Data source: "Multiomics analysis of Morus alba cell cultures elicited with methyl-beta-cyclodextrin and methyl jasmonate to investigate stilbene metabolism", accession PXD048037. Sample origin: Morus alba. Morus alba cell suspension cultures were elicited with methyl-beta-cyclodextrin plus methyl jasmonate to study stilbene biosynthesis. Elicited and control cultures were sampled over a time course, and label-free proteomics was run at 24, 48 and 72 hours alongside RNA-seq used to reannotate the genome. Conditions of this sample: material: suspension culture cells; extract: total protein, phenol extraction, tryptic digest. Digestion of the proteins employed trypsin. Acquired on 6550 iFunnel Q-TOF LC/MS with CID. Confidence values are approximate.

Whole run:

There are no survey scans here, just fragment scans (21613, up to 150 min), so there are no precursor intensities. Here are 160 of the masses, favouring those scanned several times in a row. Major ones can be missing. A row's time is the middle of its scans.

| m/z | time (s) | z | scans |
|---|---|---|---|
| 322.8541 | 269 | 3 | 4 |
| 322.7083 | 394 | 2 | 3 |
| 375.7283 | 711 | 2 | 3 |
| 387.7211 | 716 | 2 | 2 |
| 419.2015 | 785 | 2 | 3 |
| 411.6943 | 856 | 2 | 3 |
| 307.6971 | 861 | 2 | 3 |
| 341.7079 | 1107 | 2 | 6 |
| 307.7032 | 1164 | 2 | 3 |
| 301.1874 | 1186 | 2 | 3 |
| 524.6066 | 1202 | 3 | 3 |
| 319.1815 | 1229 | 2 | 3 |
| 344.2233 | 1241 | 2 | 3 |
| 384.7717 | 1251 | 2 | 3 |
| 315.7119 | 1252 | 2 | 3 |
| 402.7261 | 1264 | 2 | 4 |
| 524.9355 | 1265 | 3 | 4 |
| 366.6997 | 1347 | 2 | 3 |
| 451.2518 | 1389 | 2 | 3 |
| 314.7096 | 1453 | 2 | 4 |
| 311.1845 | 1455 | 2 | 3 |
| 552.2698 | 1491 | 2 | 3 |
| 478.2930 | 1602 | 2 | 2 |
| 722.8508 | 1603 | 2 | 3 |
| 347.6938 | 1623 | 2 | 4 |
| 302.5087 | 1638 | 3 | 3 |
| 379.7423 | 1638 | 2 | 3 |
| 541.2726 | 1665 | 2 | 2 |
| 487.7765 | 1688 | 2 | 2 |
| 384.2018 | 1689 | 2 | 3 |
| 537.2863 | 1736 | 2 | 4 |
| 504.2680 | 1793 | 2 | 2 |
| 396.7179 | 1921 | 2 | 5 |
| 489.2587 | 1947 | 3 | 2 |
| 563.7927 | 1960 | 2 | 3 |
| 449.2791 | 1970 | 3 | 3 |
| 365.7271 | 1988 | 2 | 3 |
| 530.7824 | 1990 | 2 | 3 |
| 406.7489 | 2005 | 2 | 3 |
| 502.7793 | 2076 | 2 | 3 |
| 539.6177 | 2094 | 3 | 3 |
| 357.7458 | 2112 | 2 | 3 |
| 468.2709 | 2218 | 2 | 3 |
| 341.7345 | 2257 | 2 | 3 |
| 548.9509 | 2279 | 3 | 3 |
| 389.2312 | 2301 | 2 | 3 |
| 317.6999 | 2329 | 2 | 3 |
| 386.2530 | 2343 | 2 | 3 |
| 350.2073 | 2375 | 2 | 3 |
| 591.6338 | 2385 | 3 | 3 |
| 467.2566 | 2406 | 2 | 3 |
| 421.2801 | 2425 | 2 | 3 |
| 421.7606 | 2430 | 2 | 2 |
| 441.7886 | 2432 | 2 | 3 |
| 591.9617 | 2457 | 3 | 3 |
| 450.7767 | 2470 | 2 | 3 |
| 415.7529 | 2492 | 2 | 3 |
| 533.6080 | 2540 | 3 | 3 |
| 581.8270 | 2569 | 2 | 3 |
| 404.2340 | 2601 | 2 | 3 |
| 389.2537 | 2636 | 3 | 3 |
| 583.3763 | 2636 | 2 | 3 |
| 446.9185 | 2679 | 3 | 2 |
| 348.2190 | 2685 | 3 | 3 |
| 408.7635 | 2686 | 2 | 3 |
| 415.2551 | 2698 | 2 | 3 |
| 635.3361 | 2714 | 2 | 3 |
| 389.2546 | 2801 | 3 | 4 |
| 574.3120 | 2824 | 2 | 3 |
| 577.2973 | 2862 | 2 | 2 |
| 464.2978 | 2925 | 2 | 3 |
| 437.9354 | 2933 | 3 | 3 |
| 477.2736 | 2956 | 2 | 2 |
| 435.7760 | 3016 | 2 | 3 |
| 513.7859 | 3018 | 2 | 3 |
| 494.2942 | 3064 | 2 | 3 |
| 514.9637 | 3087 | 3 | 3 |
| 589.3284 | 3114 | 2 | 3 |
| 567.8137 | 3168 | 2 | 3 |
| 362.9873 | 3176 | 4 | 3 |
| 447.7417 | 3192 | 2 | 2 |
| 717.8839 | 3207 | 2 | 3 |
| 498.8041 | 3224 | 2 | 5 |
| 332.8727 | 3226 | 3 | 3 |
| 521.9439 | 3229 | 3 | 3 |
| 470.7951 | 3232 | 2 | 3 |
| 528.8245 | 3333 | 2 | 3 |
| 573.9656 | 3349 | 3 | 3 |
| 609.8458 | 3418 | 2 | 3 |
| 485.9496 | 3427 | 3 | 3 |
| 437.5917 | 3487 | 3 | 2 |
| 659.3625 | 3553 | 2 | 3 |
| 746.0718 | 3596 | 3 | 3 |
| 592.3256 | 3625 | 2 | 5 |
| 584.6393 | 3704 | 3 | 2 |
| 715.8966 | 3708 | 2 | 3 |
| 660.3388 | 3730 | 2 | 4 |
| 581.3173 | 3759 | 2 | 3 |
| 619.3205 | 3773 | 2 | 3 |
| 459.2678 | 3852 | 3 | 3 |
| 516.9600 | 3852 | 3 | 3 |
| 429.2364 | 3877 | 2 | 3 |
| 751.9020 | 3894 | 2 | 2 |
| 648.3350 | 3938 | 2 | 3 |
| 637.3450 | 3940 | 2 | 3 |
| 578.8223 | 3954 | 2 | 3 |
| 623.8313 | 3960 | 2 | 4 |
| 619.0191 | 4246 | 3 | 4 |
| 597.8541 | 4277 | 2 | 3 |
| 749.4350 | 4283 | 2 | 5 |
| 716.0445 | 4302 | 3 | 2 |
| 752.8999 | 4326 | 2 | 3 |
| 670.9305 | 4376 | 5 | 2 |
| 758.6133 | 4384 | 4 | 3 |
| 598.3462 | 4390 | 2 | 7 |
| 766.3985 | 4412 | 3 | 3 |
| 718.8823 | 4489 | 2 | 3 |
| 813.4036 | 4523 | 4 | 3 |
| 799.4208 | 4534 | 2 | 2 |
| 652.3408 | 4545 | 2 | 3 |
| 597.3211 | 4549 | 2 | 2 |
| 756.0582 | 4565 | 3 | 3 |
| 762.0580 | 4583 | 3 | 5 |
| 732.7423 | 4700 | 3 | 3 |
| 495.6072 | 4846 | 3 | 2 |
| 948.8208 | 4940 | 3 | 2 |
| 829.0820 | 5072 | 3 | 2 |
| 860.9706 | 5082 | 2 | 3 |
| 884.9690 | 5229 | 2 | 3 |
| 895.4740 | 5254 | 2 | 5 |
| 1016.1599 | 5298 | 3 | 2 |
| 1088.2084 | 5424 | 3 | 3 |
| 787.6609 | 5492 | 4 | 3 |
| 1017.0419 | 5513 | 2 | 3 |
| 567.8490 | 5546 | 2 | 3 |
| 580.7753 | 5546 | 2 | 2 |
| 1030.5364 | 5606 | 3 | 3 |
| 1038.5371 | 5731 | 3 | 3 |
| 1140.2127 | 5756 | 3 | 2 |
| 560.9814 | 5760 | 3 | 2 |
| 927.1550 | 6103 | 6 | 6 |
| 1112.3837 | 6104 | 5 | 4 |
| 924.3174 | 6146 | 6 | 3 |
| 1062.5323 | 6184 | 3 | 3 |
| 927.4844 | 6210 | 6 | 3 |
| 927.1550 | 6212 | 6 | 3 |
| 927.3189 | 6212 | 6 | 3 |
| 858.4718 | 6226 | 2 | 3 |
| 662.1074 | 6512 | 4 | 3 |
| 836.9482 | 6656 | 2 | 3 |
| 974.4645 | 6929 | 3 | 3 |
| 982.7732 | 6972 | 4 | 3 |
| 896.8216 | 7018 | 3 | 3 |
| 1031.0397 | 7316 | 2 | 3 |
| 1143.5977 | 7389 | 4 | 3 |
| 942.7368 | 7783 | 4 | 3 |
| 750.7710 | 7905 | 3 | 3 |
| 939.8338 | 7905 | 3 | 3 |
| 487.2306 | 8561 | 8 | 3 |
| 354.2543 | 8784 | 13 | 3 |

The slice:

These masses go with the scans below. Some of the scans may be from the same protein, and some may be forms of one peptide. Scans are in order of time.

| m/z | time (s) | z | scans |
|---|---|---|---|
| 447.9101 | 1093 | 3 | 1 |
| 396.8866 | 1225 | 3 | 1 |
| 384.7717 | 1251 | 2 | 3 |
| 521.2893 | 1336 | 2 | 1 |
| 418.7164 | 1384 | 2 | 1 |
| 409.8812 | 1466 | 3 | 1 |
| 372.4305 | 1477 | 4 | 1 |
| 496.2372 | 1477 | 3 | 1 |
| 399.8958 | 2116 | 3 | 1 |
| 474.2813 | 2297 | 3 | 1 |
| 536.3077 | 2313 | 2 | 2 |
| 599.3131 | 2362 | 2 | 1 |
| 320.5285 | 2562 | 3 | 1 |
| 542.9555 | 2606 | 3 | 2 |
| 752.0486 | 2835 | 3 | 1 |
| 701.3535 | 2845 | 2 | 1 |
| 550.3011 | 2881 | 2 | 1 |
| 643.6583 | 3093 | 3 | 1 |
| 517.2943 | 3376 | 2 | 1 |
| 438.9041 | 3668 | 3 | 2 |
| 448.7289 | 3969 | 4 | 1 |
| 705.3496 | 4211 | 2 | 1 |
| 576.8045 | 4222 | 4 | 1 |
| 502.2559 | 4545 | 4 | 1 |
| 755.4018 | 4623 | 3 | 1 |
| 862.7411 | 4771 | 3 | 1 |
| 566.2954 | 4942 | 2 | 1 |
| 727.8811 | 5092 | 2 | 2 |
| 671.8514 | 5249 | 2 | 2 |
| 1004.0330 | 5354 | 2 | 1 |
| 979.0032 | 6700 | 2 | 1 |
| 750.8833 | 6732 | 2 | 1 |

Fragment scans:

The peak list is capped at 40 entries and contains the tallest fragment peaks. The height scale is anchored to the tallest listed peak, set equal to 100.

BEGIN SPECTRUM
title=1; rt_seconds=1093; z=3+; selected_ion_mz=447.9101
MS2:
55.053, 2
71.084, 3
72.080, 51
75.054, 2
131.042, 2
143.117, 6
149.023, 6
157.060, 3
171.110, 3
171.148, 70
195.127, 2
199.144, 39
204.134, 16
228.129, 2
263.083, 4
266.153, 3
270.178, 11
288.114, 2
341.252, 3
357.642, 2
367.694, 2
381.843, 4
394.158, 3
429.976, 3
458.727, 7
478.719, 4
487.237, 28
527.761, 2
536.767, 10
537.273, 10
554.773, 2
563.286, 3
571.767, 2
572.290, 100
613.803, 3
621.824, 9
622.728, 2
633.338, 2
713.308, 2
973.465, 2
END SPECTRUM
Peaks accounted for: 72.080 = imm. V | 171.148 = a2 | 199.144 = b2 | 204.134 = y2 | 270.178 = b3 | 458.727 = y9^2+ | 478.719 = y10-17^2+ | 487.237 = y10^2+ | 527.761 = y11-18^2+ | 536.767 = y11^2+ | 537.273 = y11^2+ M+1 | 563.286 = y12-18^2+ | 572.290 = y12^2+ | 621.824 = y13^2+ | 973.465 = y10
Top hit: VVAVGPGATDRDGK
P(correct): 0.90
Source protein: Protein groES (L484_013551, W9R2W1, Morus notabilis)

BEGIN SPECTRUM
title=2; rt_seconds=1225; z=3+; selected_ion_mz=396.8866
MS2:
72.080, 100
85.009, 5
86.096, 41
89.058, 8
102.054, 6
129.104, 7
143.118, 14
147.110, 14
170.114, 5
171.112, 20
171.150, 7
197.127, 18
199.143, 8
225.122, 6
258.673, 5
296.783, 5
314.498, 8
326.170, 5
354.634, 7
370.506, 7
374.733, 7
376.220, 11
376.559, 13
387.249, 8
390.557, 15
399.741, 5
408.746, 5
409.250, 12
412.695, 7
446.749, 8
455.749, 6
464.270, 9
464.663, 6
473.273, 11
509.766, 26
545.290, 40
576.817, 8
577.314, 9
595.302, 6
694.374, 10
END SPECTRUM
Peaks accounted for: 72.080 = imm. V | 86.096 = imm. L/I | 143.118 = a2 | 171.112 = b2 | 509.766 = y9^2+ | 545.290 = y10^2+
Top hit: VANSTHVGYIK
P(correct): 0.60
Source protein: Epidermis-specific secreted glycoprotein EP1 (L484_018658, W9S9U6, Morus notabilis), if the peptide is right

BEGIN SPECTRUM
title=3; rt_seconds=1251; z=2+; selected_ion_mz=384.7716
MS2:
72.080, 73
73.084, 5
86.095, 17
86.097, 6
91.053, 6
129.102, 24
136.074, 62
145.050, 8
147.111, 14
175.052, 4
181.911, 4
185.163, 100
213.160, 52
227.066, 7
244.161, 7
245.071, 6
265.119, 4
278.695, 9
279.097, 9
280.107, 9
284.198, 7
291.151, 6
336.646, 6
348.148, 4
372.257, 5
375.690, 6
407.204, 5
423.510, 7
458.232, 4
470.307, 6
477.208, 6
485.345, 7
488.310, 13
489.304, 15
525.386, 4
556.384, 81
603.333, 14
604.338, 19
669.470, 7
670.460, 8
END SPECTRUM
Peaks accounted for: 72.080 = imm. V | 73.084 = imm. V M+1 | 86.097 = imm. L/I | 129.102 = y1-18 | 147.111 = y1 | 185.163 = a2 | 213.160 = b2 | 244.161 = y2 | 278.695 = y5^2+ | 284.198 = b3 | 372.257 = y3 | 485.345 = y4 | 525.386 = b5 | 556.384 = y5 | 669.470 = y6
Top hit: VLALKPK
P(correct): 0.50
Next best: VIALKPK, probability 0.50
Source protein: Quinone oxidoreductase-like protein (L484_020497, W9S0M4, Morus notabilis)

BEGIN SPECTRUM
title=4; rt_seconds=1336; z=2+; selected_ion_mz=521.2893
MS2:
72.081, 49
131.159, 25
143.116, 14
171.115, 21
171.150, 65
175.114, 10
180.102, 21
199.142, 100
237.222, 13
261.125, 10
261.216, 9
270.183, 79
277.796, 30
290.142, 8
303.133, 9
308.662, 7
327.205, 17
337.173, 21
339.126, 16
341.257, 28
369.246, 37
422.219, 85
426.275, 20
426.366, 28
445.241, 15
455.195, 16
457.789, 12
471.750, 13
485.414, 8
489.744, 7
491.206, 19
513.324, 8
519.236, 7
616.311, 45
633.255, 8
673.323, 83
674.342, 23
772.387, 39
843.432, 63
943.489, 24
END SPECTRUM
Against scan 1, this peptide measures about 300.14 Da lighter. The peaks in common include scan 1's b2 and b3. Moved by the same mass, divided by the ion's charge: scan 1's y9^2+ to 308.662 (y6^2+ here), y10 to 673.323 (y7 here), y10^2+ to 337.173 (y7^2+ here), y12^2+ to 422.219 (y9^2+ here), y13^2+ to 471.750 (y10^2+ here).
Peaks accounted for: 72.081 = imm. V | 171.150 = a2 | 199.142 = b2 | 270.183 = b3 | 290.142 = y2 | 308.662 = y6^2+ | 337.173 = y7^2+ | 341.257 = a4 | 369.246 = b4 | 422.219 = y9^2+ | 426.275 = b5 | 471.750 = y10^2+ | 616.311 = y6 | 673.323 = y7 | 772.387 = y8 | 843.432 = y9
Top hit: VVAVGPGATDR
P(correct): 0.99
Source protein: Protein groES (L484_013551, W9R2W1, Morus notabilis)

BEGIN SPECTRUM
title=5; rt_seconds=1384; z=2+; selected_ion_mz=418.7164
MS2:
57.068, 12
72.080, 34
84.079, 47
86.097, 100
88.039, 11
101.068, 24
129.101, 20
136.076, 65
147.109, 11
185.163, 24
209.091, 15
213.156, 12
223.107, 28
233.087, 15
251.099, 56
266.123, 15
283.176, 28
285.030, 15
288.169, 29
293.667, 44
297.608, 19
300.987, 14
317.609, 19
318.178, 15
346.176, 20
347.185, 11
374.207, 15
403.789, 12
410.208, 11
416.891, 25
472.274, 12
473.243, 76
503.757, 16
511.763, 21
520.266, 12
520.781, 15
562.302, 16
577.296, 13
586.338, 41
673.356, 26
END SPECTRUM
Peaks accounted for: 86.097 = imm. L/I | 136.076 = imm. Y | 223.107 = a2 | 233.087 = b2-18 | 251.099 = b2 | 293.667 = y5^2+ | 346.176 = b3-18 | 410.208 = precursor-17^2+ | 473.243 = y4 | 673.356 = y6
Top hit: YSLPNSR
P(correct): 0.90
Source protein: ATP-dependent Clp protease proteolytic subunit (L484_009738, W9QCW7, Morus notabilis)

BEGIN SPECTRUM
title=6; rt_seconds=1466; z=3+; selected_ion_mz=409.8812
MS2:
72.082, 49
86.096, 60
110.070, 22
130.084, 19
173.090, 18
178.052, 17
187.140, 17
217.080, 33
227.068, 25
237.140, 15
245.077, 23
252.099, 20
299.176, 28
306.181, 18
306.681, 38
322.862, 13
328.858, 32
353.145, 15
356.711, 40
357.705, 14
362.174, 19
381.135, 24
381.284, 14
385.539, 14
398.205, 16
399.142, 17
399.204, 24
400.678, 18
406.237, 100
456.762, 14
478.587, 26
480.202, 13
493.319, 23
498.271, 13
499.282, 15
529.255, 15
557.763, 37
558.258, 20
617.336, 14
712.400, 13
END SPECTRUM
Peaks accounted for: 72.082 = imm. V | 86.096 = imm. L/I | 110.070 = imm. H | 173.090 = int. AT | 217.080 = a2 | 245.077 = b2 | 306.181 = y5^2+ | 399.142 = b4-18 | 399.204 = y3 | 406.237 = y7^2+ | 456.762 = y8^2+ | 498.271 = y4 | 712.400 = y6
Top hit: EDATVTIVHSR
P(correct): 0.99
Source protein: Bifunctional protein FolD (L484_006559, W9RX84, Morus notabilis)

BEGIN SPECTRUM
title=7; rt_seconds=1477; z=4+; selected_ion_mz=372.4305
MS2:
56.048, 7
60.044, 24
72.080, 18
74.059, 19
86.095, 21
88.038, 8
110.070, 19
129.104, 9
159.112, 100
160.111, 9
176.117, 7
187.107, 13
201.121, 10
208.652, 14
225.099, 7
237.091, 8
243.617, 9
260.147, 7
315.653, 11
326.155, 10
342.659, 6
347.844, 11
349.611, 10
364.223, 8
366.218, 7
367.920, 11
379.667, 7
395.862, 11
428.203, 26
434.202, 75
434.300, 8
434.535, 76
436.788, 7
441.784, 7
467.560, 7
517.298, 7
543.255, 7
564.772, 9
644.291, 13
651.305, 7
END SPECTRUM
Peaks accounted for: 60.044 = a1 | 72.080 = imm. V | 74.059 = y1^2+ | 86.095 = imm. L/I | 88.038 = imm. D | 110.070 = imm. H | 159.112 = a2 | 187.107 = b2 | 225.099 = int. SH | 243.617 = y4^2+ | 347.844 = y9^3+ | 367.920 = precursor-18^4+ | 395.862 = y11^3+ | 434.202 = y12^3+ | 434.535 = y12^3+ M+1 | 543.255 = y5 | 564.772 = y10^2+ | 644.291 = y6
Top hit: SVDGSHFLTGSHDK
P(correct): 0.99
Source protein: Eukaryotic translation initiation factor 3 subunit I (L484_004610, W9SJS4, Morus notabilis)

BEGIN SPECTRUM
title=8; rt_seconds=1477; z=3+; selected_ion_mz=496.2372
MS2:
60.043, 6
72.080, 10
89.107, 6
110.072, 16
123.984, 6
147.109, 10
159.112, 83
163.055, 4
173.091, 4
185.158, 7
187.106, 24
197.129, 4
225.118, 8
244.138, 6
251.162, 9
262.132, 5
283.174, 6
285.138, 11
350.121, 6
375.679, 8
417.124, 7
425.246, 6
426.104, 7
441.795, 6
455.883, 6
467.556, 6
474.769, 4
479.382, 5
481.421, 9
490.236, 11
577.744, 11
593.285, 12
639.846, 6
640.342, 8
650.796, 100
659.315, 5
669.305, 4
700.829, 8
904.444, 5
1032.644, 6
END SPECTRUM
Peaks accounted for: 60.043 = imm. S | 72.080 = imm. V | 110.072 = imm. H | 159.112 = a2 | 187.106 = b2 | 490.236 = precursor-18^3+ | 593.285 = y11^2+ | 650.796 = y12^2+ | 904.444 = y8
Top hit: SVDGSHFLTGSHDK
P(correct): 0.60
Source protein: Eukaryotic translation initiation factor 3 subunit I (L484_004610, W9SJS4, Morus notabilis), if the peptide is right

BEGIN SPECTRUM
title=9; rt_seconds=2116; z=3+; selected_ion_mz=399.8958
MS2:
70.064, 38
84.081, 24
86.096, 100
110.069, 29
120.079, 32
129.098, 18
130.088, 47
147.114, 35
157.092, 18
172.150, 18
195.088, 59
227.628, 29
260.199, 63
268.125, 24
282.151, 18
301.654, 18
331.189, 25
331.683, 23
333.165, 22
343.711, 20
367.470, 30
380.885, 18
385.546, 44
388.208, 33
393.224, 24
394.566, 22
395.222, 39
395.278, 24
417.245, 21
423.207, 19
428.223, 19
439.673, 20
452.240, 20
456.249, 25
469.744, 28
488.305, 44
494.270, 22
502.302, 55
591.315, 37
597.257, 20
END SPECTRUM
Peaks accounted for: 70.064 = imm. P | 84.081 = imm. K-17 | 86.096 = imm. L/I | 110.069 = imm. H | 120.079 = imm. F | 130.088 = y1-17 | 147.114 = y1 | 195.088 = b2 | 260.199 = y2 | 469.744 = b8^2+ | 502.302 = y8^2+
Top hit: GHERPLTFLK
P(correct): 0.90
Source protein: Eukaryotic translation initiation factor 3 subunit I (L484_004610, W9SJS4, Morus notabilis)

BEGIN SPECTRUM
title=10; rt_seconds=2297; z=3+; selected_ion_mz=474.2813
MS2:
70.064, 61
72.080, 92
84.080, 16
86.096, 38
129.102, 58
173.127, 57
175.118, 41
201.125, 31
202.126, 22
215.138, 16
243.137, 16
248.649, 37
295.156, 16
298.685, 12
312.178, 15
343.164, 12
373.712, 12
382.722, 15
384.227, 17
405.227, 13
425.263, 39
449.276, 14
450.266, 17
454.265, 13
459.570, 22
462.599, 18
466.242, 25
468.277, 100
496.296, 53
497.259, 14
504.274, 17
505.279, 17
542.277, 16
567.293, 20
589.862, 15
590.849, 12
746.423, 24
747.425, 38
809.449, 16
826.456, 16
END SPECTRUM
Peaks accounted for: 70.064 = imm. P | 72.080 = imm. V | 84.080 = imm. K-17 | 86.096 = imm. L/I | 175.118 = y1 | 215.138 = a2 | 243.137 = b2 | 248.649 = y4^2+ | 295.156 = y2-17 | 312.178 = y2 | 384.227 = int. KPSA | 405.227 = b8-17^2+ | 425.263 = y3 | 454.265 = b9-18^2+ | 468.277 = precursor-18^3+ | 496.296 = y4 | 589.862 = y11^2+ | 809.449 = b8-17 | 826.456 = b8
Top hit: ELLKPSASVALHR
P(correct): 0.99
Source protein: 26S protease regulatory subunit 6B-like protein (L484_018812, W9R6T4, Morus notabilis)

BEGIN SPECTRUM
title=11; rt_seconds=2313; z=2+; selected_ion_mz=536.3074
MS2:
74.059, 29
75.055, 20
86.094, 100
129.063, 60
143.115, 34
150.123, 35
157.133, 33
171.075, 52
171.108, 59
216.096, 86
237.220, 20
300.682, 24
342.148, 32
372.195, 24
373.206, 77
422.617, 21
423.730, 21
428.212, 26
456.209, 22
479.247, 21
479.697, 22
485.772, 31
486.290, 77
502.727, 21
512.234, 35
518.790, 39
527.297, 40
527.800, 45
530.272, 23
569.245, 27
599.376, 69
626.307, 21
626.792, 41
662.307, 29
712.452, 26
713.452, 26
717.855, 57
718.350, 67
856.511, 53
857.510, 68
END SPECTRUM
Peaks accounted for: 74.059 = a1 | 86.094 = imm. L/I | 216.096 = b2 | 373.206 = y3 | 456.209 = b5-17 | 485.772 = y9^2+ | 486.290 = y4 | 527.297 = precursor-18^2+ | 527.800 = precursor-17^2+ | 599.376 = y5 | 712.452 = y6 | 856.511 = y8
Top hit: TNSGIILPEK
P(correct): 0.99
Source protein: Protein groES (L484_013551, W9R2W1, Morus notabilis)

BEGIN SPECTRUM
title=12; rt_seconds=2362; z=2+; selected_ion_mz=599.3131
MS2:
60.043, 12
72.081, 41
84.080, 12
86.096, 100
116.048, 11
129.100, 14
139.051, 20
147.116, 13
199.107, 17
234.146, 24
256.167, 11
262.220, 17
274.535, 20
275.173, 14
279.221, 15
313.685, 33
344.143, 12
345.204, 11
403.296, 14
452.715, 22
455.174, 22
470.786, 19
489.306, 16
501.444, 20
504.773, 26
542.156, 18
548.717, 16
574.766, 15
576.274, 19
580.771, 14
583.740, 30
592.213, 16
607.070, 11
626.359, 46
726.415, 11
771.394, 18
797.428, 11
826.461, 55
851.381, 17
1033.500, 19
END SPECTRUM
Peaks accounted for: 72.081 = imm. V | 84.080 = imm. K-17 | 86.096 = imm. L/I | 234.146 = y2 | 256.167 = int. AAL | 313.685 = y6^2+ | 344.143 = b3 | 455.174 = b4-18 | 489.306 = y5 | 626.359 = y6 | 851.381 = b8 | 1033.500 = b10-18
Top hit: DDIT[Formyl]VHAALSK
P(correct): 0.30
Next best: [Formyl]-DDITVHAALSK, probability 0.05
Source protein: Elongation factor 1-delta (L484_005497, W9RY62, Morus notabilis), if the peptide is right

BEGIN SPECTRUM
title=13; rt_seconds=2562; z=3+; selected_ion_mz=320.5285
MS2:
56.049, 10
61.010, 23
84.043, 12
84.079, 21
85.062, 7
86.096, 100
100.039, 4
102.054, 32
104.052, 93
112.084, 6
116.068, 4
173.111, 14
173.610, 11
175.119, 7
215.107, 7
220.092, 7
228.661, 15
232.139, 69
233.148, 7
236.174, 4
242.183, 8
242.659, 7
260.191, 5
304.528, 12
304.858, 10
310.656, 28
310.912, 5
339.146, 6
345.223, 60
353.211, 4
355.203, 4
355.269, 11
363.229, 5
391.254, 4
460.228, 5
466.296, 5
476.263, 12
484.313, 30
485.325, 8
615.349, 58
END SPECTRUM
Peaks accounted for: 84.043 = imm. E-18 | 86.096 = imm. L/I | 102.054 = imm. E | 104.052 = imm. M | 175.119 = y1 | 232.139 = y2 | 242.183 = b2 | 242.659 = b4^2+ | 345.223 = y3 | 355.269 = b3 | 466.296 = b4-18 | 476.263 = y4 | 484.313 = b4 | 615.349 = b5
Top hit: KLLEMIGR
P(correct): 0.99
Source protein: 26S proteasome non-ATPase regulatory subunit 4 homolog (L484_026664, W9T0R3, Morus notabilis)

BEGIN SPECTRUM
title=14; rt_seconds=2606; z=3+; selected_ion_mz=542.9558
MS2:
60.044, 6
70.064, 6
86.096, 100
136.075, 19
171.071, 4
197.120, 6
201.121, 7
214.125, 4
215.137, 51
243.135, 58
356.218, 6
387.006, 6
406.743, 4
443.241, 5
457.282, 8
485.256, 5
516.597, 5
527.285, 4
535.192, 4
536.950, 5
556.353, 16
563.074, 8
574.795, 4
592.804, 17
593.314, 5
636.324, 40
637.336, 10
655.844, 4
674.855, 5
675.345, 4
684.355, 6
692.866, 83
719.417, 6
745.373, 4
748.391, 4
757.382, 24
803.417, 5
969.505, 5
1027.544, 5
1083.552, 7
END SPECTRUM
Peaks accounted for: 60.044 = imm. S | 70.064 = imm. P | 86.096 = imm. L/I | 136.075 = imm. Y | 201.121 = int. LS | 215.137 = a2 | 243.135 = b2 | 356.218 = b3 | 457.282 = y4 | 485.256 = y8^2+ | 536.950 = precursor-18^3+ | 556.353 = y5 | 592.804 = y11^2+ | 636.324 = y12^2+ | 684.355 = y13-17^2+ | 692.866 = y13^2+ | 719.417 = y6 | 745.373 = b8 | 748.391 = y14-18^2+ | 757.382 = y14^2+ | 969.505 = y8 | 1083.552 = y10
Top hit: LELSTGGSYYVGRPK
P(correct): 0.99
Source protein: Epidermis-specific secreted glycoprotein EP1 (L484_018658, W9S9U6, Morus notabilis)

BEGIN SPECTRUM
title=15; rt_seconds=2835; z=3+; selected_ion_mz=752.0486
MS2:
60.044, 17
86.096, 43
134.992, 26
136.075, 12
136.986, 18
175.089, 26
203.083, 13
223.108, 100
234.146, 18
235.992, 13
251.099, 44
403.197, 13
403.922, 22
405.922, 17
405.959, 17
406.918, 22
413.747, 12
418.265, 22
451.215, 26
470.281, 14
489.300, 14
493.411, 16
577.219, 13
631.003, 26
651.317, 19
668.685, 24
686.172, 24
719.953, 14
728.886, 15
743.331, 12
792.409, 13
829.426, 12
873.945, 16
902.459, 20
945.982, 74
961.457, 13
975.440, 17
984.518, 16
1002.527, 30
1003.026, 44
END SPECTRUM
Peaks accounted for: 60.044 = a1 | 86.096 = imm. L/I | 136.075 = imm. Y | 223.108 = a2 | 234.146 = y2 | 251.099 = b2 | 413.747 = y8^2+ | 418.265 = y4 | 451.215 = b4 | 470.281 = y9^2+ | 489.300 = y5 | 668.685 = y19^3+ | 792.409 = y15^2+ | 873.945 = y16^2+ | 902.459 = y17^2+ | 945.982 = y18^2+ | 1002.527 = y19^2+ | 1003.026 = y19^2+ M+1
Top hit: SYISGYQASKDDITVHAALSK
P(correct): 0.99
Source protein: Elongation factor 1-delta (L484_005497, W9RY62, Morus notabilis)

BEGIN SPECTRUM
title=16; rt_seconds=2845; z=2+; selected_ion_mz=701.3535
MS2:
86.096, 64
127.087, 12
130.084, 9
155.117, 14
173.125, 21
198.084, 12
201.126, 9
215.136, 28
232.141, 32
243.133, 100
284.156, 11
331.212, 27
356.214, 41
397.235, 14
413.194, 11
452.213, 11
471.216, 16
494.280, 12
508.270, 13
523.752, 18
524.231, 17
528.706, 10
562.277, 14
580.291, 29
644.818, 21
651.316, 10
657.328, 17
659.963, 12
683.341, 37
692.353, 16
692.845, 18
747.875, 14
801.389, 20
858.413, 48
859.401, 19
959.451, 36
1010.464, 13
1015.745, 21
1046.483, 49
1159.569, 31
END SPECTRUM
Against scan 14, this peptide measures about 225.15 Da lighter. Recurring here: that scan's b2 and b3. Moved by the same mass, divided by the ion's charge: that scan's y10 to 858.413 (y8 here), y12^2+ to 523.752 (y10^2+ here), y13^2+ to 580.291 (y11^2+ here), y14^2+ to 644.818 (y12^2+ here).
Peaks accounted for: 86.096 = imm. L/I | 215.136 = a2 | 232.141 = y2 | 243.133 = b2 | 331.212 = y3 | 356.214 = b3 | 494.280 = y4 | 523.752 = y10^2+ | 580.291 = y11^2+ | 644.818 = y12^2+ | 657.328 = y5 | 692.353 = precursor-18^2+ | 692.845 = precursor-17^2+ | 801.389 = y7 | 858.413 = y8 | 959.451 = y9 | 1046.483 = y10 | 1159.569 = y11
Top hit: LELSTGGSYYVGR
P(correct): 0.99
Source protein: Epidermis-specific secreted glycoprotein EP1 (L484_018658, W9S9U6, Morus notabilis)

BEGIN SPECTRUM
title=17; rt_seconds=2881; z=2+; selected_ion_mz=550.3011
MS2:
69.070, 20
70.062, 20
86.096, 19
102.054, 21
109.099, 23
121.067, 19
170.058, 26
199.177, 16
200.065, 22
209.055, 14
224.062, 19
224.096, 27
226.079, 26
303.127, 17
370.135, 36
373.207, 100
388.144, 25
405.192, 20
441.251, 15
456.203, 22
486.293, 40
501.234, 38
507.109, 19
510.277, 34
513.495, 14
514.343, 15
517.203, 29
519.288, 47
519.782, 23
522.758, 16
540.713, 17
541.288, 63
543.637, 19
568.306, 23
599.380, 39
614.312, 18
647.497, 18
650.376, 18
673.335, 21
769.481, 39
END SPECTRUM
Relative to scan 11, this peptide measures about 27.99 Da heavier. Shared peaks include that scan's y3, y4 and y5.
Peaks accounted for: 86.096 = imm. L/I | 102.054 = a1 | 226.079 = b2-18 | 303.127 = a3 | 370.135 = b4-18 | 373.207 = y3 | 388.144 = b4 | 486.293 = y4 | 501.234 = b5 | 541.288 = precursor-18^2+ | 599.380 = y5 | 614.312 = b6 | 769.481 = y7
Top hit: [Formyl]-TNSGIILPEK
P(correct): 0.90
Source protein: Protein groES (L484_013551, W9R2W1, Morus notabilis)

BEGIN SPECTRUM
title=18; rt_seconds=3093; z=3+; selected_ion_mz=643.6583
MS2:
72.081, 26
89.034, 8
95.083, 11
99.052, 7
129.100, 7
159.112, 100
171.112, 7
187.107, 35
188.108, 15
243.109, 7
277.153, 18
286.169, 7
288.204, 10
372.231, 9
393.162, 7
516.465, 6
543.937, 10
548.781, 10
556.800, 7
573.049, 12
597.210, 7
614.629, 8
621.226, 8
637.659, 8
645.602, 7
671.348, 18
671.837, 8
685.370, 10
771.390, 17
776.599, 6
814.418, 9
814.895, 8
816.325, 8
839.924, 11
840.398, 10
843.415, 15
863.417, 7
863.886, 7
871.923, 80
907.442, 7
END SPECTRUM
Peaks accounted for: 72.081 = imm. V | 159.112 = a2 | 187.107 = b2 | 556.800 = y9^2+ | 637.659 = precursor-18^3+ | 685.370 = y5 | 771.390 = y13^2+ | 814.418 = y6 | 814.895 = y14^2+ | 839.924 = y16-64^2+ | 843.415 = y15^2+ | 863.417 = y16-17^2+ | 871.923 = y16^2+
Top hit: SVGGSSLNDGQIELM[Oxidation]LHR
P(correct): 0.90
Source protein: alpha-mannosidase (L484_008682, W9R0T3, Morus notabilis)

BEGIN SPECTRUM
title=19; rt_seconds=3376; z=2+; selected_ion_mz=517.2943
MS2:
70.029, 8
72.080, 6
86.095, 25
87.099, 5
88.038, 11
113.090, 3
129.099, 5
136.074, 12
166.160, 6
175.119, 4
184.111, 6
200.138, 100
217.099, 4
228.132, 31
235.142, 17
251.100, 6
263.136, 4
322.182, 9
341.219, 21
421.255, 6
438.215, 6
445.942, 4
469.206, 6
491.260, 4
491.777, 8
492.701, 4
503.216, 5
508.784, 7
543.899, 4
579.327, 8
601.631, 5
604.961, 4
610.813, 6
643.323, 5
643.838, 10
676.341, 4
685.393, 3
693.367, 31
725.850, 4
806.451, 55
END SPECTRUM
Peaks accounted for: 72.080 = imm. V | 86.095 = imm. L/I | 87.099 = imm. L/I M+1 | 175.119 = y1 | 200.138 = a2 | 228.132 = b2 | 341.219 = b3 | 421.255 = y3 | 508.784 = precursor-17^2+ | 579.327 = y5 | 676.341 = y6-17 | 693.367 = y6 | 806.451 = y7
Top hit: NILNGTVFR
P(correct): 0.99
Source protein: Isocitrate dehydrogenase [NADP] (L484_007809, W9REQ0, Morus notabilis)

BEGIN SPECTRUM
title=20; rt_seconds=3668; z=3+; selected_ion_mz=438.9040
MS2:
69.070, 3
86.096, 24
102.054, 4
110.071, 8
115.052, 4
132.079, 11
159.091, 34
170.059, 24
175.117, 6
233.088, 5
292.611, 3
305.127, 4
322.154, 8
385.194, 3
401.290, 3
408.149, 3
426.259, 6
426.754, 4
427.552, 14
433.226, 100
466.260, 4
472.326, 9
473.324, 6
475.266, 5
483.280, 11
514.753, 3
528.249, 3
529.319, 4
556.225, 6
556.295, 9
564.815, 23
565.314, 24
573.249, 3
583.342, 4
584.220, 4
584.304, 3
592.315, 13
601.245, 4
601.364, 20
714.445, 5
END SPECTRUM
Peaks accounted for: 86.096 = imm. L/I | 102.054 = imm. E | 110.071 = imm. H | 159.091 = imm. W | 175.117 = y1 | 292.611 = b4-17^2+ | 322.154 = a2 | 401.290 = y3 | 426.259 = y7^2+ | 433.226 = precursor-17^3+ | 472.326 = y4 | 483.280 = y8^2+ | 556.295 = y9-17^2+ | 564.815 = y9^2+ | 565.314 = y9^2+ M+1 | 584.220 = b4-17 | 601.245 = b4 | 601.364 = y5 | 714.445 = y6
Top hit: WYNHIEALLR
P(correct): 0.99
Source protein: Elongation factor 1-delta (L484_005497, W9RY62, Morus notabilis)

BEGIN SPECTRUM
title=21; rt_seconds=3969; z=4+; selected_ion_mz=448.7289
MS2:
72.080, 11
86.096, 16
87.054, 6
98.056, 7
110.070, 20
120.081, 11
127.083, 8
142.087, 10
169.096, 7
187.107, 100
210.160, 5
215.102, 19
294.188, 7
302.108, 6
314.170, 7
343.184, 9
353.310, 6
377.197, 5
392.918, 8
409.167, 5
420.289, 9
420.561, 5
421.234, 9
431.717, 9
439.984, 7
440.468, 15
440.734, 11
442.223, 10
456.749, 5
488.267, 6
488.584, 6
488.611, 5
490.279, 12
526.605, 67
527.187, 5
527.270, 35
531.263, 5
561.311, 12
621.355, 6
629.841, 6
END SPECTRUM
Peaks accounted for: 72.080 = imm. V | 86.096 = imm. L/I | 87.054 = imm. N | 110.070 = imm. H | 120.081 = imm. F | 187.107 = a2 | 215.102 = b2 | 314.170 = y5^2+ | 377.197 = y3 | 488.267 = y13^3+ | 490.279 = y4 | 526.605 = y14^3+ | 561.311 = y10^2+ | 629.841 = y11^2+
Top hit: DVDGFHPLNIGHLAMR
P(correct): 0.90
Source protein: Bifunctional protein FolD (L484_006559, W9RX84, Morus notabilis)

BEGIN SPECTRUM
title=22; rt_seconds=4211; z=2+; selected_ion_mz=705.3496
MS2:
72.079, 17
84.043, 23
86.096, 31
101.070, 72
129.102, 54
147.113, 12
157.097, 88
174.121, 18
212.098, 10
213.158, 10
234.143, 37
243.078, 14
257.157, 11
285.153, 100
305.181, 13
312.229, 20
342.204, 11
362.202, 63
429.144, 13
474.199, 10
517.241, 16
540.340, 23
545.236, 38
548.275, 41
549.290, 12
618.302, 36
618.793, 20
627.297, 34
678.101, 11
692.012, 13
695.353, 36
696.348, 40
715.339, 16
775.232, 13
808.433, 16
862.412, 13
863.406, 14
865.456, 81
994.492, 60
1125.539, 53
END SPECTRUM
Peaks accounted for: 72.079 = imm. V | 84.043 = imm. E-18 | 86.096 = imm. L/I | 101.070 = imm. Q | 129.102 = a2 | 147.113 = y1 | 157.097 = b2 | 234.143 = y2 | 257.157 = a3 | 285.153 = b3 | 305.181 = y3 | 362.202 = y4 | 517.241 = a5 | 545.236 = b5 | 548.275 = y5 | 618.302 = y11-18^2+ | 618.793 = y11-17^2+ | 627.297 = y11^2+ | 695.353 = y6 | 696.348 = precursor-18^2+ | 715.339 = b7 | 808.433 = y7 | 862.412 = b8 | 865.456 = y8 | 994.492 = y9 | 1125.539 = y10
Top hit: GVQMEGLFWGASK
P(correct): 0.99
Source protein: Elongation factor 1-delta (L484_005497, W9RY62, Morus notabilis)

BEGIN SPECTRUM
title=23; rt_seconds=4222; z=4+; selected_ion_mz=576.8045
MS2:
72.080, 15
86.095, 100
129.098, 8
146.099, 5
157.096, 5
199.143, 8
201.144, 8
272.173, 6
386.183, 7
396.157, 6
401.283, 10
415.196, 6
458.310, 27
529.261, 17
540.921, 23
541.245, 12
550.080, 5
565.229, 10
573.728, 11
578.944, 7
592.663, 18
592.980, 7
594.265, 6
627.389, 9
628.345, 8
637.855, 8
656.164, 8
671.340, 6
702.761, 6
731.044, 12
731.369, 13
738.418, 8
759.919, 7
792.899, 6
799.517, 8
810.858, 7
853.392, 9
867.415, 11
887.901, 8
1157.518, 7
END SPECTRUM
Peaks accounted for: 86.095 = imm. L/I | 201.144 = y3^2+ | 401.283 = y3 | 415.196 = b7^2+ | 458.310 = y4 | 529.261 = b5 | 540.921 = b13^3+ | 592.663 = y14^3+ | 731.044 = y18^3+ | 738.418 = y12^2+ | 799.517 = y7 | 810.858 = b13^2+ | 867.415 = b14^2+
Top hit: LGDKDYHLYREDDILGILR
P(correct): 0.90
Source protein: Protein groES (L484_013551, W9R2W1, Morus notabilis)

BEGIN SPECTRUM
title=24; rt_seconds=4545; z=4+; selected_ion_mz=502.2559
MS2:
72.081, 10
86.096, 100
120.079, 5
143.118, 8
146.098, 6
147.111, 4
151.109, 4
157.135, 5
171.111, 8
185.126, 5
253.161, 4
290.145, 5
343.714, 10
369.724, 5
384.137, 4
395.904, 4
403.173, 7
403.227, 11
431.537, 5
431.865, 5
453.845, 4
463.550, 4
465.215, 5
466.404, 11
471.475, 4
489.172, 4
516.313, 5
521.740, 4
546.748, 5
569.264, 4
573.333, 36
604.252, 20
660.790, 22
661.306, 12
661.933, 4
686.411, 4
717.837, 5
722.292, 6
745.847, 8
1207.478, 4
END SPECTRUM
Peaks accounted for: 86.096 = imm. L/I | 143.118 = int. LG-28 | 171.111 = int. LG | 290.145 = y2 | 343.714 = y6^2+ | 403.173 = b9^3+ | 403.227 = y3 | 516.313 = y4 | 546.748 = b8^2+ | 573.333 = y5 | 604.252 = b9^2+ | 660.790 = b10^2+ | 686.411 = y6 | 745.847 = b12^2+ | 1207.478 = b9
Top hit: DYHLYREDDILGILRD
P(correct): 0.90
Source protein: Protein groES (L484_013551, W9R2W1, Morus notabilis)

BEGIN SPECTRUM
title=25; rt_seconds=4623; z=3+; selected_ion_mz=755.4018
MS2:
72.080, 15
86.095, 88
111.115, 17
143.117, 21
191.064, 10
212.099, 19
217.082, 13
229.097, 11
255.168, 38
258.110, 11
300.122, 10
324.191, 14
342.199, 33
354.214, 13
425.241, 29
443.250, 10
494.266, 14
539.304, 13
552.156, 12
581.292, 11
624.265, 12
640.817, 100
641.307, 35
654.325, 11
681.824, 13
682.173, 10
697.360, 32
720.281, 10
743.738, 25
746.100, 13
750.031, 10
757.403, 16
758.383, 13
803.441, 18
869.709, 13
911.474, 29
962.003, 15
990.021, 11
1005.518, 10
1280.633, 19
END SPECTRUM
Peaks accounted for: none
Top hit: unidentified

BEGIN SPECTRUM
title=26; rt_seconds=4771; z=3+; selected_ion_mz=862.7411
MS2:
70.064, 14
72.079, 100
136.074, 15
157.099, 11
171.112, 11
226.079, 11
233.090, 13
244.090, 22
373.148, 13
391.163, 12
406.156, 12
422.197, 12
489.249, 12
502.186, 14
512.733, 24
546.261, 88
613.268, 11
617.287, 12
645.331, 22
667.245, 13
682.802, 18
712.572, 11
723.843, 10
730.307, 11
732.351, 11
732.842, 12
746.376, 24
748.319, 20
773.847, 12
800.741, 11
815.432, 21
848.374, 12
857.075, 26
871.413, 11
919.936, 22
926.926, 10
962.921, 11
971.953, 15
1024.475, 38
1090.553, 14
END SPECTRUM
Peaks accounted for: 70.064 = imm. P | 72.079 = imm. V | 136.074 = imm. Y | 226.079 = b2-18 | 244.090 = b2 | 373.148 = b3-18 | 391.163 = b3 | 422.197 = y8-18^2+ | 489.249 = y4 | 502.186 = b4-18 | 512.733 = y9^2+ | 546.261 = y5 | 617.287 = int. PEKFD | 645.331 = y6 | 682.802 = b11^2+ | 730.307 = b6-18 | 732.351 = b12^2+ | 746.376 = y7 | 748.319 = b6 | 857.075 = precursor-17^3+ | 871.413 = y15^2+ | 919.936 = y16^2+ | 962.921 = b16-17^2+ | 1024.475 = y9
Top hit: ENFEDLPEKFDVVYDTVGQADR
P(correct): 0.99
Source protein: Quinone oxidoreductase-like protein (L484_020497, W9S0M4, Morus notabilis)

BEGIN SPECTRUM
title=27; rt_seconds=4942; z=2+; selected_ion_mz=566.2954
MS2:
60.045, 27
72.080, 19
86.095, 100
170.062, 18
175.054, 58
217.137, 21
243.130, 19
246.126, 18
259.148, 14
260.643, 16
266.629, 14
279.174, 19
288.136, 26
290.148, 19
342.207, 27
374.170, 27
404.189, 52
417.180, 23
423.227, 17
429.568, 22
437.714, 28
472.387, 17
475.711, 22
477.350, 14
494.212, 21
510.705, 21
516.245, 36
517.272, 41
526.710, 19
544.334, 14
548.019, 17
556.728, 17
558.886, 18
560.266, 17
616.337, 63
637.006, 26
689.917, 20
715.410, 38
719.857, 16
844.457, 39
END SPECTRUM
Peaks accounted for: 72.080 = imm. V | 86.095 = imm. L/I | 175.054 = b1 | 288.136 = b2 | 290.148 = y2 | 404.189 = y3 | 417.180 = b3 | 516.245 = b4 | 517.272 = y4 | 616.337 = y5 | 715.410 = y6 | 844.457 = y7
Top hit: [Carbamyl]-MIEVVLNDR
P(correct): 0.90
Source protein: Ubiquitin-like protein 5 (L484_008053, W9R5S1, Morus notabilis)

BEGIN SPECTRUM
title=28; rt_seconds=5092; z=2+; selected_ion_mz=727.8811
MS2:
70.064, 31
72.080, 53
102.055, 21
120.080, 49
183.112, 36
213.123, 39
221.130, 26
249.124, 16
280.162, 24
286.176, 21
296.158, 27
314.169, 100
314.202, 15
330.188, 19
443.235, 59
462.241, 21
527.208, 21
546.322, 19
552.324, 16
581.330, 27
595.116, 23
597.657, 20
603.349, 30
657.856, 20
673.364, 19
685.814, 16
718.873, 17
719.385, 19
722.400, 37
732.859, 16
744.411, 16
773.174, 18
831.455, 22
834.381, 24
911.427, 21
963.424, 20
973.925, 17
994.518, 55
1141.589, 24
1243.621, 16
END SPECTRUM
Peaks accounted for: 72.080 = imm. V | 120.080 = imm. F | 213.123 = b2 | 221.130 = int. TF-28 | 249.124 = int. TF | 286.176 = a3 | 296.158 = b3-18 | 314.169 = b3 | 443.235 = b4-18 | 546.322 = y6 | 603.349 = y7 | 718.873 = precursor-18^2+ | 831.455 = y9 | 994.518 = y10 | 1141.589 = y11
Top hit: [Acetyl]-AVTFYDLGSAAGLK
P(correct): 0.90
Source protein: Elongation factor 1-delta (L484_005497, W9RY62, Morus notabilis)

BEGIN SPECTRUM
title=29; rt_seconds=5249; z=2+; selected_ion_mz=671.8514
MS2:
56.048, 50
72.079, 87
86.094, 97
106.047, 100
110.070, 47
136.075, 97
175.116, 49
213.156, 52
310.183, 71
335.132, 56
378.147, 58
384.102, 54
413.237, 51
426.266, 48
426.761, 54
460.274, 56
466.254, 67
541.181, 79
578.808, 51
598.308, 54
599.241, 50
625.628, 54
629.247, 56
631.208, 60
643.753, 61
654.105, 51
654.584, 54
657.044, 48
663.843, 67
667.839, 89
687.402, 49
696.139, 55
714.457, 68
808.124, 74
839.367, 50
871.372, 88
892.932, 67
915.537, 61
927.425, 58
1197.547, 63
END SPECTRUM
Compared with scan 20, this peptide measures about 28.00 Da heavier. Recurring here: that scan's y1, y6 and y7^2+. Moved by the same mass: scan 20's b4 to 629.247.
Peaks accounted for: 86.094 = imm. L/I | 110.070 = imm. H | 136.075 = imm. Y | 175.116 = y1 | 378.147 = b2 | 426.266 = y7^2+ | 629.247 = b4 | 714.457 = y6 | 871.372 = b6
Top hit: [Formyl]-WYNHIEALLR
P(correct): 0.85
Source protein: Elongation factor 1-delta (L484_005497, W9RY62, Morus notabilis)

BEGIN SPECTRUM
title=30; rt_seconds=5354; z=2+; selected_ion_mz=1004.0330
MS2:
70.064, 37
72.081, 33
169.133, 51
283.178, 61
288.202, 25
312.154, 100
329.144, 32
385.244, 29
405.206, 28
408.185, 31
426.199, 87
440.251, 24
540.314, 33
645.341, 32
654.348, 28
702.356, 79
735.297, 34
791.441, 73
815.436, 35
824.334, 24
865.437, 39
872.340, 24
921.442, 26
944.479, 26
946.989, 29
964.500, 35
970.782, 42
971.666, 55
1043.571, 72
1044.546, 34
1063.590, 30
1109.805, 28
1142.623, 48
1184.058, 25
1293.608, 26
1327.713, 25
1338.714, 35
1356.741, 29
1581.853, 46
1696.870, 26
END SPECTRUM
Peaks accounted for: 70.064 = imm. P | 72.081 = imm. V | 288.202 = y2 | 312.154 = int. PVD | 408.185 = b5-18 | 426.199 = b5 | 440.251 = int. PQTL | 645.341 = y5 | 702.356 = y6 | 791.441 = y14^2+ | 815.436 = y7 | 865.437 = b9 | 944.479 = y8 | 964.500 = b10 | 1043.571 = y9 | 1063.590 = b11 | 1142.623 = y10 | 1356.741 = y12 | 1581.853 = y14 | 1696.870 = y15
Top hit: GGPVDPQTLVVELGPMEIR
P(correct): 0.99
Source protein: alpha-mannosidase (L484_008682, W9R0T3, Morus notabilis)

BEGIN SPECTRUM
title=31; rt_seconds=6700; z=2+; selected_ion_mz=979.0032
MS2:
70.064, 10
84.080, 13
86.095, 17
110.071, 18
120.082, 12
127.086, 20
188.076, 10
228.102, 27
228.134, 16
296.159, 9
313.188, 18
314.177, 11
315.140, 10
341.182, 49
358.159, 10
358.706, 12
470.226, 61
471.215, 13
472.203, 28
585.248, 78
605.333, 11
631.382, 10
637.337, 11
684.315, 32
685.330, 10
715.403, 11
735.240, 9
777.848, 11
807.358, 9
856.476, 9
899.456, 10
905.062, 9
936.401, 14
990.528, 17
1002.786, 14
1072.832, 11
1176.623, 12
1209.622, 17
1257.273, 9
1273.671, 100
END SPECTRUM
Peaks accounted for: 70.064 = imm. P | 86.095 = imm. L/I | 228.102 = b2 | 228.134 = int. NL | 313.188 = a3 | 341.182 = b3 | 358.159 = int. LED | 470.226 = b4 | 472.203 = int. NLED | 585.248 = b5 | 631.382 = y5 | 637.337 = y11^2+ | 684.315 = b6 | 990.528 = y8 | 1176.623 = y10 | 1273.671 = y11
Top hit: [Acetyl]-ANLEDVPSVDLMTELLR
P(correct): 0.99
Source protein: adenylate kinase (L484_002680, W9RSI3, Morus notabilis)

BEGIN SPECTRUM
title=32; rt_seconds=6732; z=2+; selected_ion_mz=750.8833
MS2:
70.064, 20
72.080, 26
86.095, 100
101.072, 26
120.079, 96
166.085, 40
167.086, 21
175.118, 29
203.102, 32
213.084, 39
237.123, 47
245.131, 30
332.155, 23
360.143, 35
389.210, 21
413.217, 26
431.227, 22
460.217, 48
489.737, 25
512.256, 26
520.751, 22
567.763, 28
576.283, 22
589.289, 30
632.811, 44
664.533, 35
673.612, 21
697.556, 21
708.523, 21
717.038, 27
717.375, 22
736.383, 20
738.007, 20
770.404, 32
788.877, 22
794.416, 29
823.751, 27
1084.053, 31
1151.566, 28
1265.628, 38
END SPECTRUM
Peaks accounted for: 70.064 = imm. P | 72.080 = imm. V | 86.095 = imm. L/I | 101.072 = imm. Q | 120.079 = imm. F | 166.085 = y1 | 237.123 = y2 | 245.131 = b2 | 413.217 = b4-18 | 431.227 = b4 | 460.217 = int. SPFQ | 1151.566 = b10
Top hit: MLSVFNSPFQLAF
P(correct): 0.90
Source protein: Epidermis-specific secreted glycoprotein EP1 (L484_018658, W9S9U6, Morus notabilis)

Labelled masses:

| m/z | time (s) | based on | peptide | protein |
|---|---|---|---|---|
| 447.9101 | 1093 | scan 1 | VVAVGPGATDRDGK | Protein groES (W9R2W1) |
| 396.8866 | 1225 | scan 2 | VANSTHVGYIK (uncertain) | Epidermis-specific secreted glycoprotein EP1 (W9S9U6), if the peptide is right |
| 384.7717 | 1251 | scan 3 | VLALKPK (I or L uncertain) | Quinone oxidoreductase-like protein (W9S0M4) |
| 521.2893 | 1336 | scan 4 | VVAVGPGATDR | Protein groES (W9R2W1) |
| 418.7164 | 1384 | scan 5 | YSLPNSR | ATP-dependent Clp protease proteolytic subunit (W9QCW7) |
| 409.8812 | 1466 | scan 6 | EDATVTIVHSR | Bifunctional protein FolD (W9RX84) |
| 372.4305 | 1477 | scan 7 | SVDGSHFLTGSHDK | Eukaryotic translation initiation factor 3 subunit I (W9SJS4) |
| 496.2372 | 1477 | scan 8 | SVDGSHFLTGSHDK (uncertain) | Eukaryotic translation initiation factor 3 subunit I (W9SJS4), if the peptide is right |
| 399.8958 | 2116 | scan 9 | GHERPLTFLK | Eukaryotic translation initiation factor 3 subunit I (W9SJS4) |
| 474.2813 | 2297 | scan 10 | ELLKPSASVALHR | 26S protease regulatory subunit 6B-like protein (W9R6T4) |
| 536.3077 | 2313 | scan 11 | TNSGIILPEK | Protein groES (W9R2W1) |
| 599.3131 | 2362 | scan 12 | DDIT[Formyl]VHAALSK (only a guess) | Elongation factor 1-delta (W9RY62), if the peptide is right |
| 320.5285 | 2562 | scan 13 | KLLEMIGR | 26S proteasome non-ATPase regulatory subunit 4 homolog (W9T0R3) |
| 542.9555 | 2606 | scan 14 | LELSTGGSYYVGRPK | Epidermis-specific secreted glycoprotein EP1 (W9S9U6) |
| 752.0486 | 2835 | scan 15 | SYISGYQASKDDITVHAALSK | Elongation factor 1-delta (W9RY62) |
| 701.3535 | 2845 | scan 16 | LELSTGGSYYVGR | Epidermis-specific secreted glycoprotein EP1 (W9S9U6) |
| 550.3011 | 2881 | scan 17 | [Formyl]-TNSGIILPEK | Protein groES (W9R2W1) |
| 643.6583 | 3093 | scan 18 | SVGGSSLNDGQIELM[Oxidation]LHR | alpha-mannosidase (W9R0T3) |
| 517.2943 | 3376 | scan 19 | NILNGTVFR | Isocitrate dehydrogenase [NADP] (W9REQ0) |
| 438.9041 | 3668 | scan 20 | WYNHIEALLR | Elongation factor 1-delta (W9RY62) |
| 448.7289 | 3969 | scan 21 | DVDGFHPLNIGHLAMR | Bifunctional protein FolD (W9RX84) |
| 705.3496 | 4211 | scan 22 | GVQMEGLFWGASK | Elongation factor 1-delta (W9RY62) |
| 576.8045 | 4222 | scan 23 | LGDKDYHLYREDDILGILR | Protein groES (W9R2W1) |
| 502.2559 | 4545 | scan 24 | DYHLYREDDILGILRD | Protein groES (W9R2W1) |
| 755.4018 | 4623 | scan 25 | not assigned | - |
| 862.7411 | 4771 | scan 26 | ENFEDLPEKFDVVYDTVGQADR | Quinone oxidoreductase-like protein (W9S0M4) |
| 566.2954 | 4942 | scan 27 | [Carbamyl]-MIEVVLNDR | Ubiquitin-like protein 5 (W9R5S1) |
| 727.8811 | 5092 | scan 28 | [Acetyl]-AVTFYDLGSAAGLK | Elongation factor 1-delta (W9RY62) |
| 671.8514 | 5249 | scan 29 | [Formyl]-WYNHIEALLR | Elongation factor 1-delta (W9RY62) |
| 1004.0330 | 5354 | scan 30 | GGPVDPQTLVVELGPMEIR | alpha-mannosidase (W9R0T3) |
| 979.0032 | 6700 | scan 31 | [Acetyl]-ANLEDVPSVDLMTELLR | adenylate kinase (W9RSI3) |
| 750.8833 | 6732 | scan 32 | MLSVFNSPFQLAF | Epidermis-specific secreted glycoprotein EP1 (W9S9U6) |

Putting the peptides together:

- Scans 1, 4, 11, 17, 23 and 24: 5 peptides of Protein groES (L484_013551, W9R2W1, Morus notabilis). These scans cover residues 23-32, 41-54 and 78-97 of its 97 residues.
- Scans 3 and 26: 2 peptides of Quinone oxidoreductase-like protein (L484_020497, W9S0M4, Morus notabilis). These scans cover residues 130-136 and 220-241 of its 323 residues.
- Scans 6 and 21: 2 peptides of Bifunctional protein FolD (L484_006559, W9RX84, Morus notabilis). These scans cover residues 194-209 and 259-269 of its 369 residues.
- Scans 7 and 9: 2 peptides of Eukaryotic translation initiation factor 3 subunit I (L484_004610, W9SJS4, Morus notabilis). These scans cover residues 111-120 and 303-316 of its 429 residues. Scan 8 may belong here too.
- Scans 14, 16 and 32: 3 peptides of Epidermis-specific secreted glycoprotein EP1 (L484_018658, W9S9U6, Morus notabilis). These scans cover residues 57-69 and 251-265 of its 431 residues. Scan 2 may belong here too.
- Scans 15, 20, 22, 28 and 29: 4 peptides of Elongation factor 1-delta (L484_005497, W9RY62, Morus notabilis). These scans cover residues 2-15, 25-45, 57-66 and 163-175 of its 241 residues. Scan 12 may belong here too.
- Scans 18 and 30: 2 peptides of alpha-mannosidase (L484_008682, W9R0T3, Morus notabilis). These scans cover residues 668-685 and 859-877 of its 891 residues.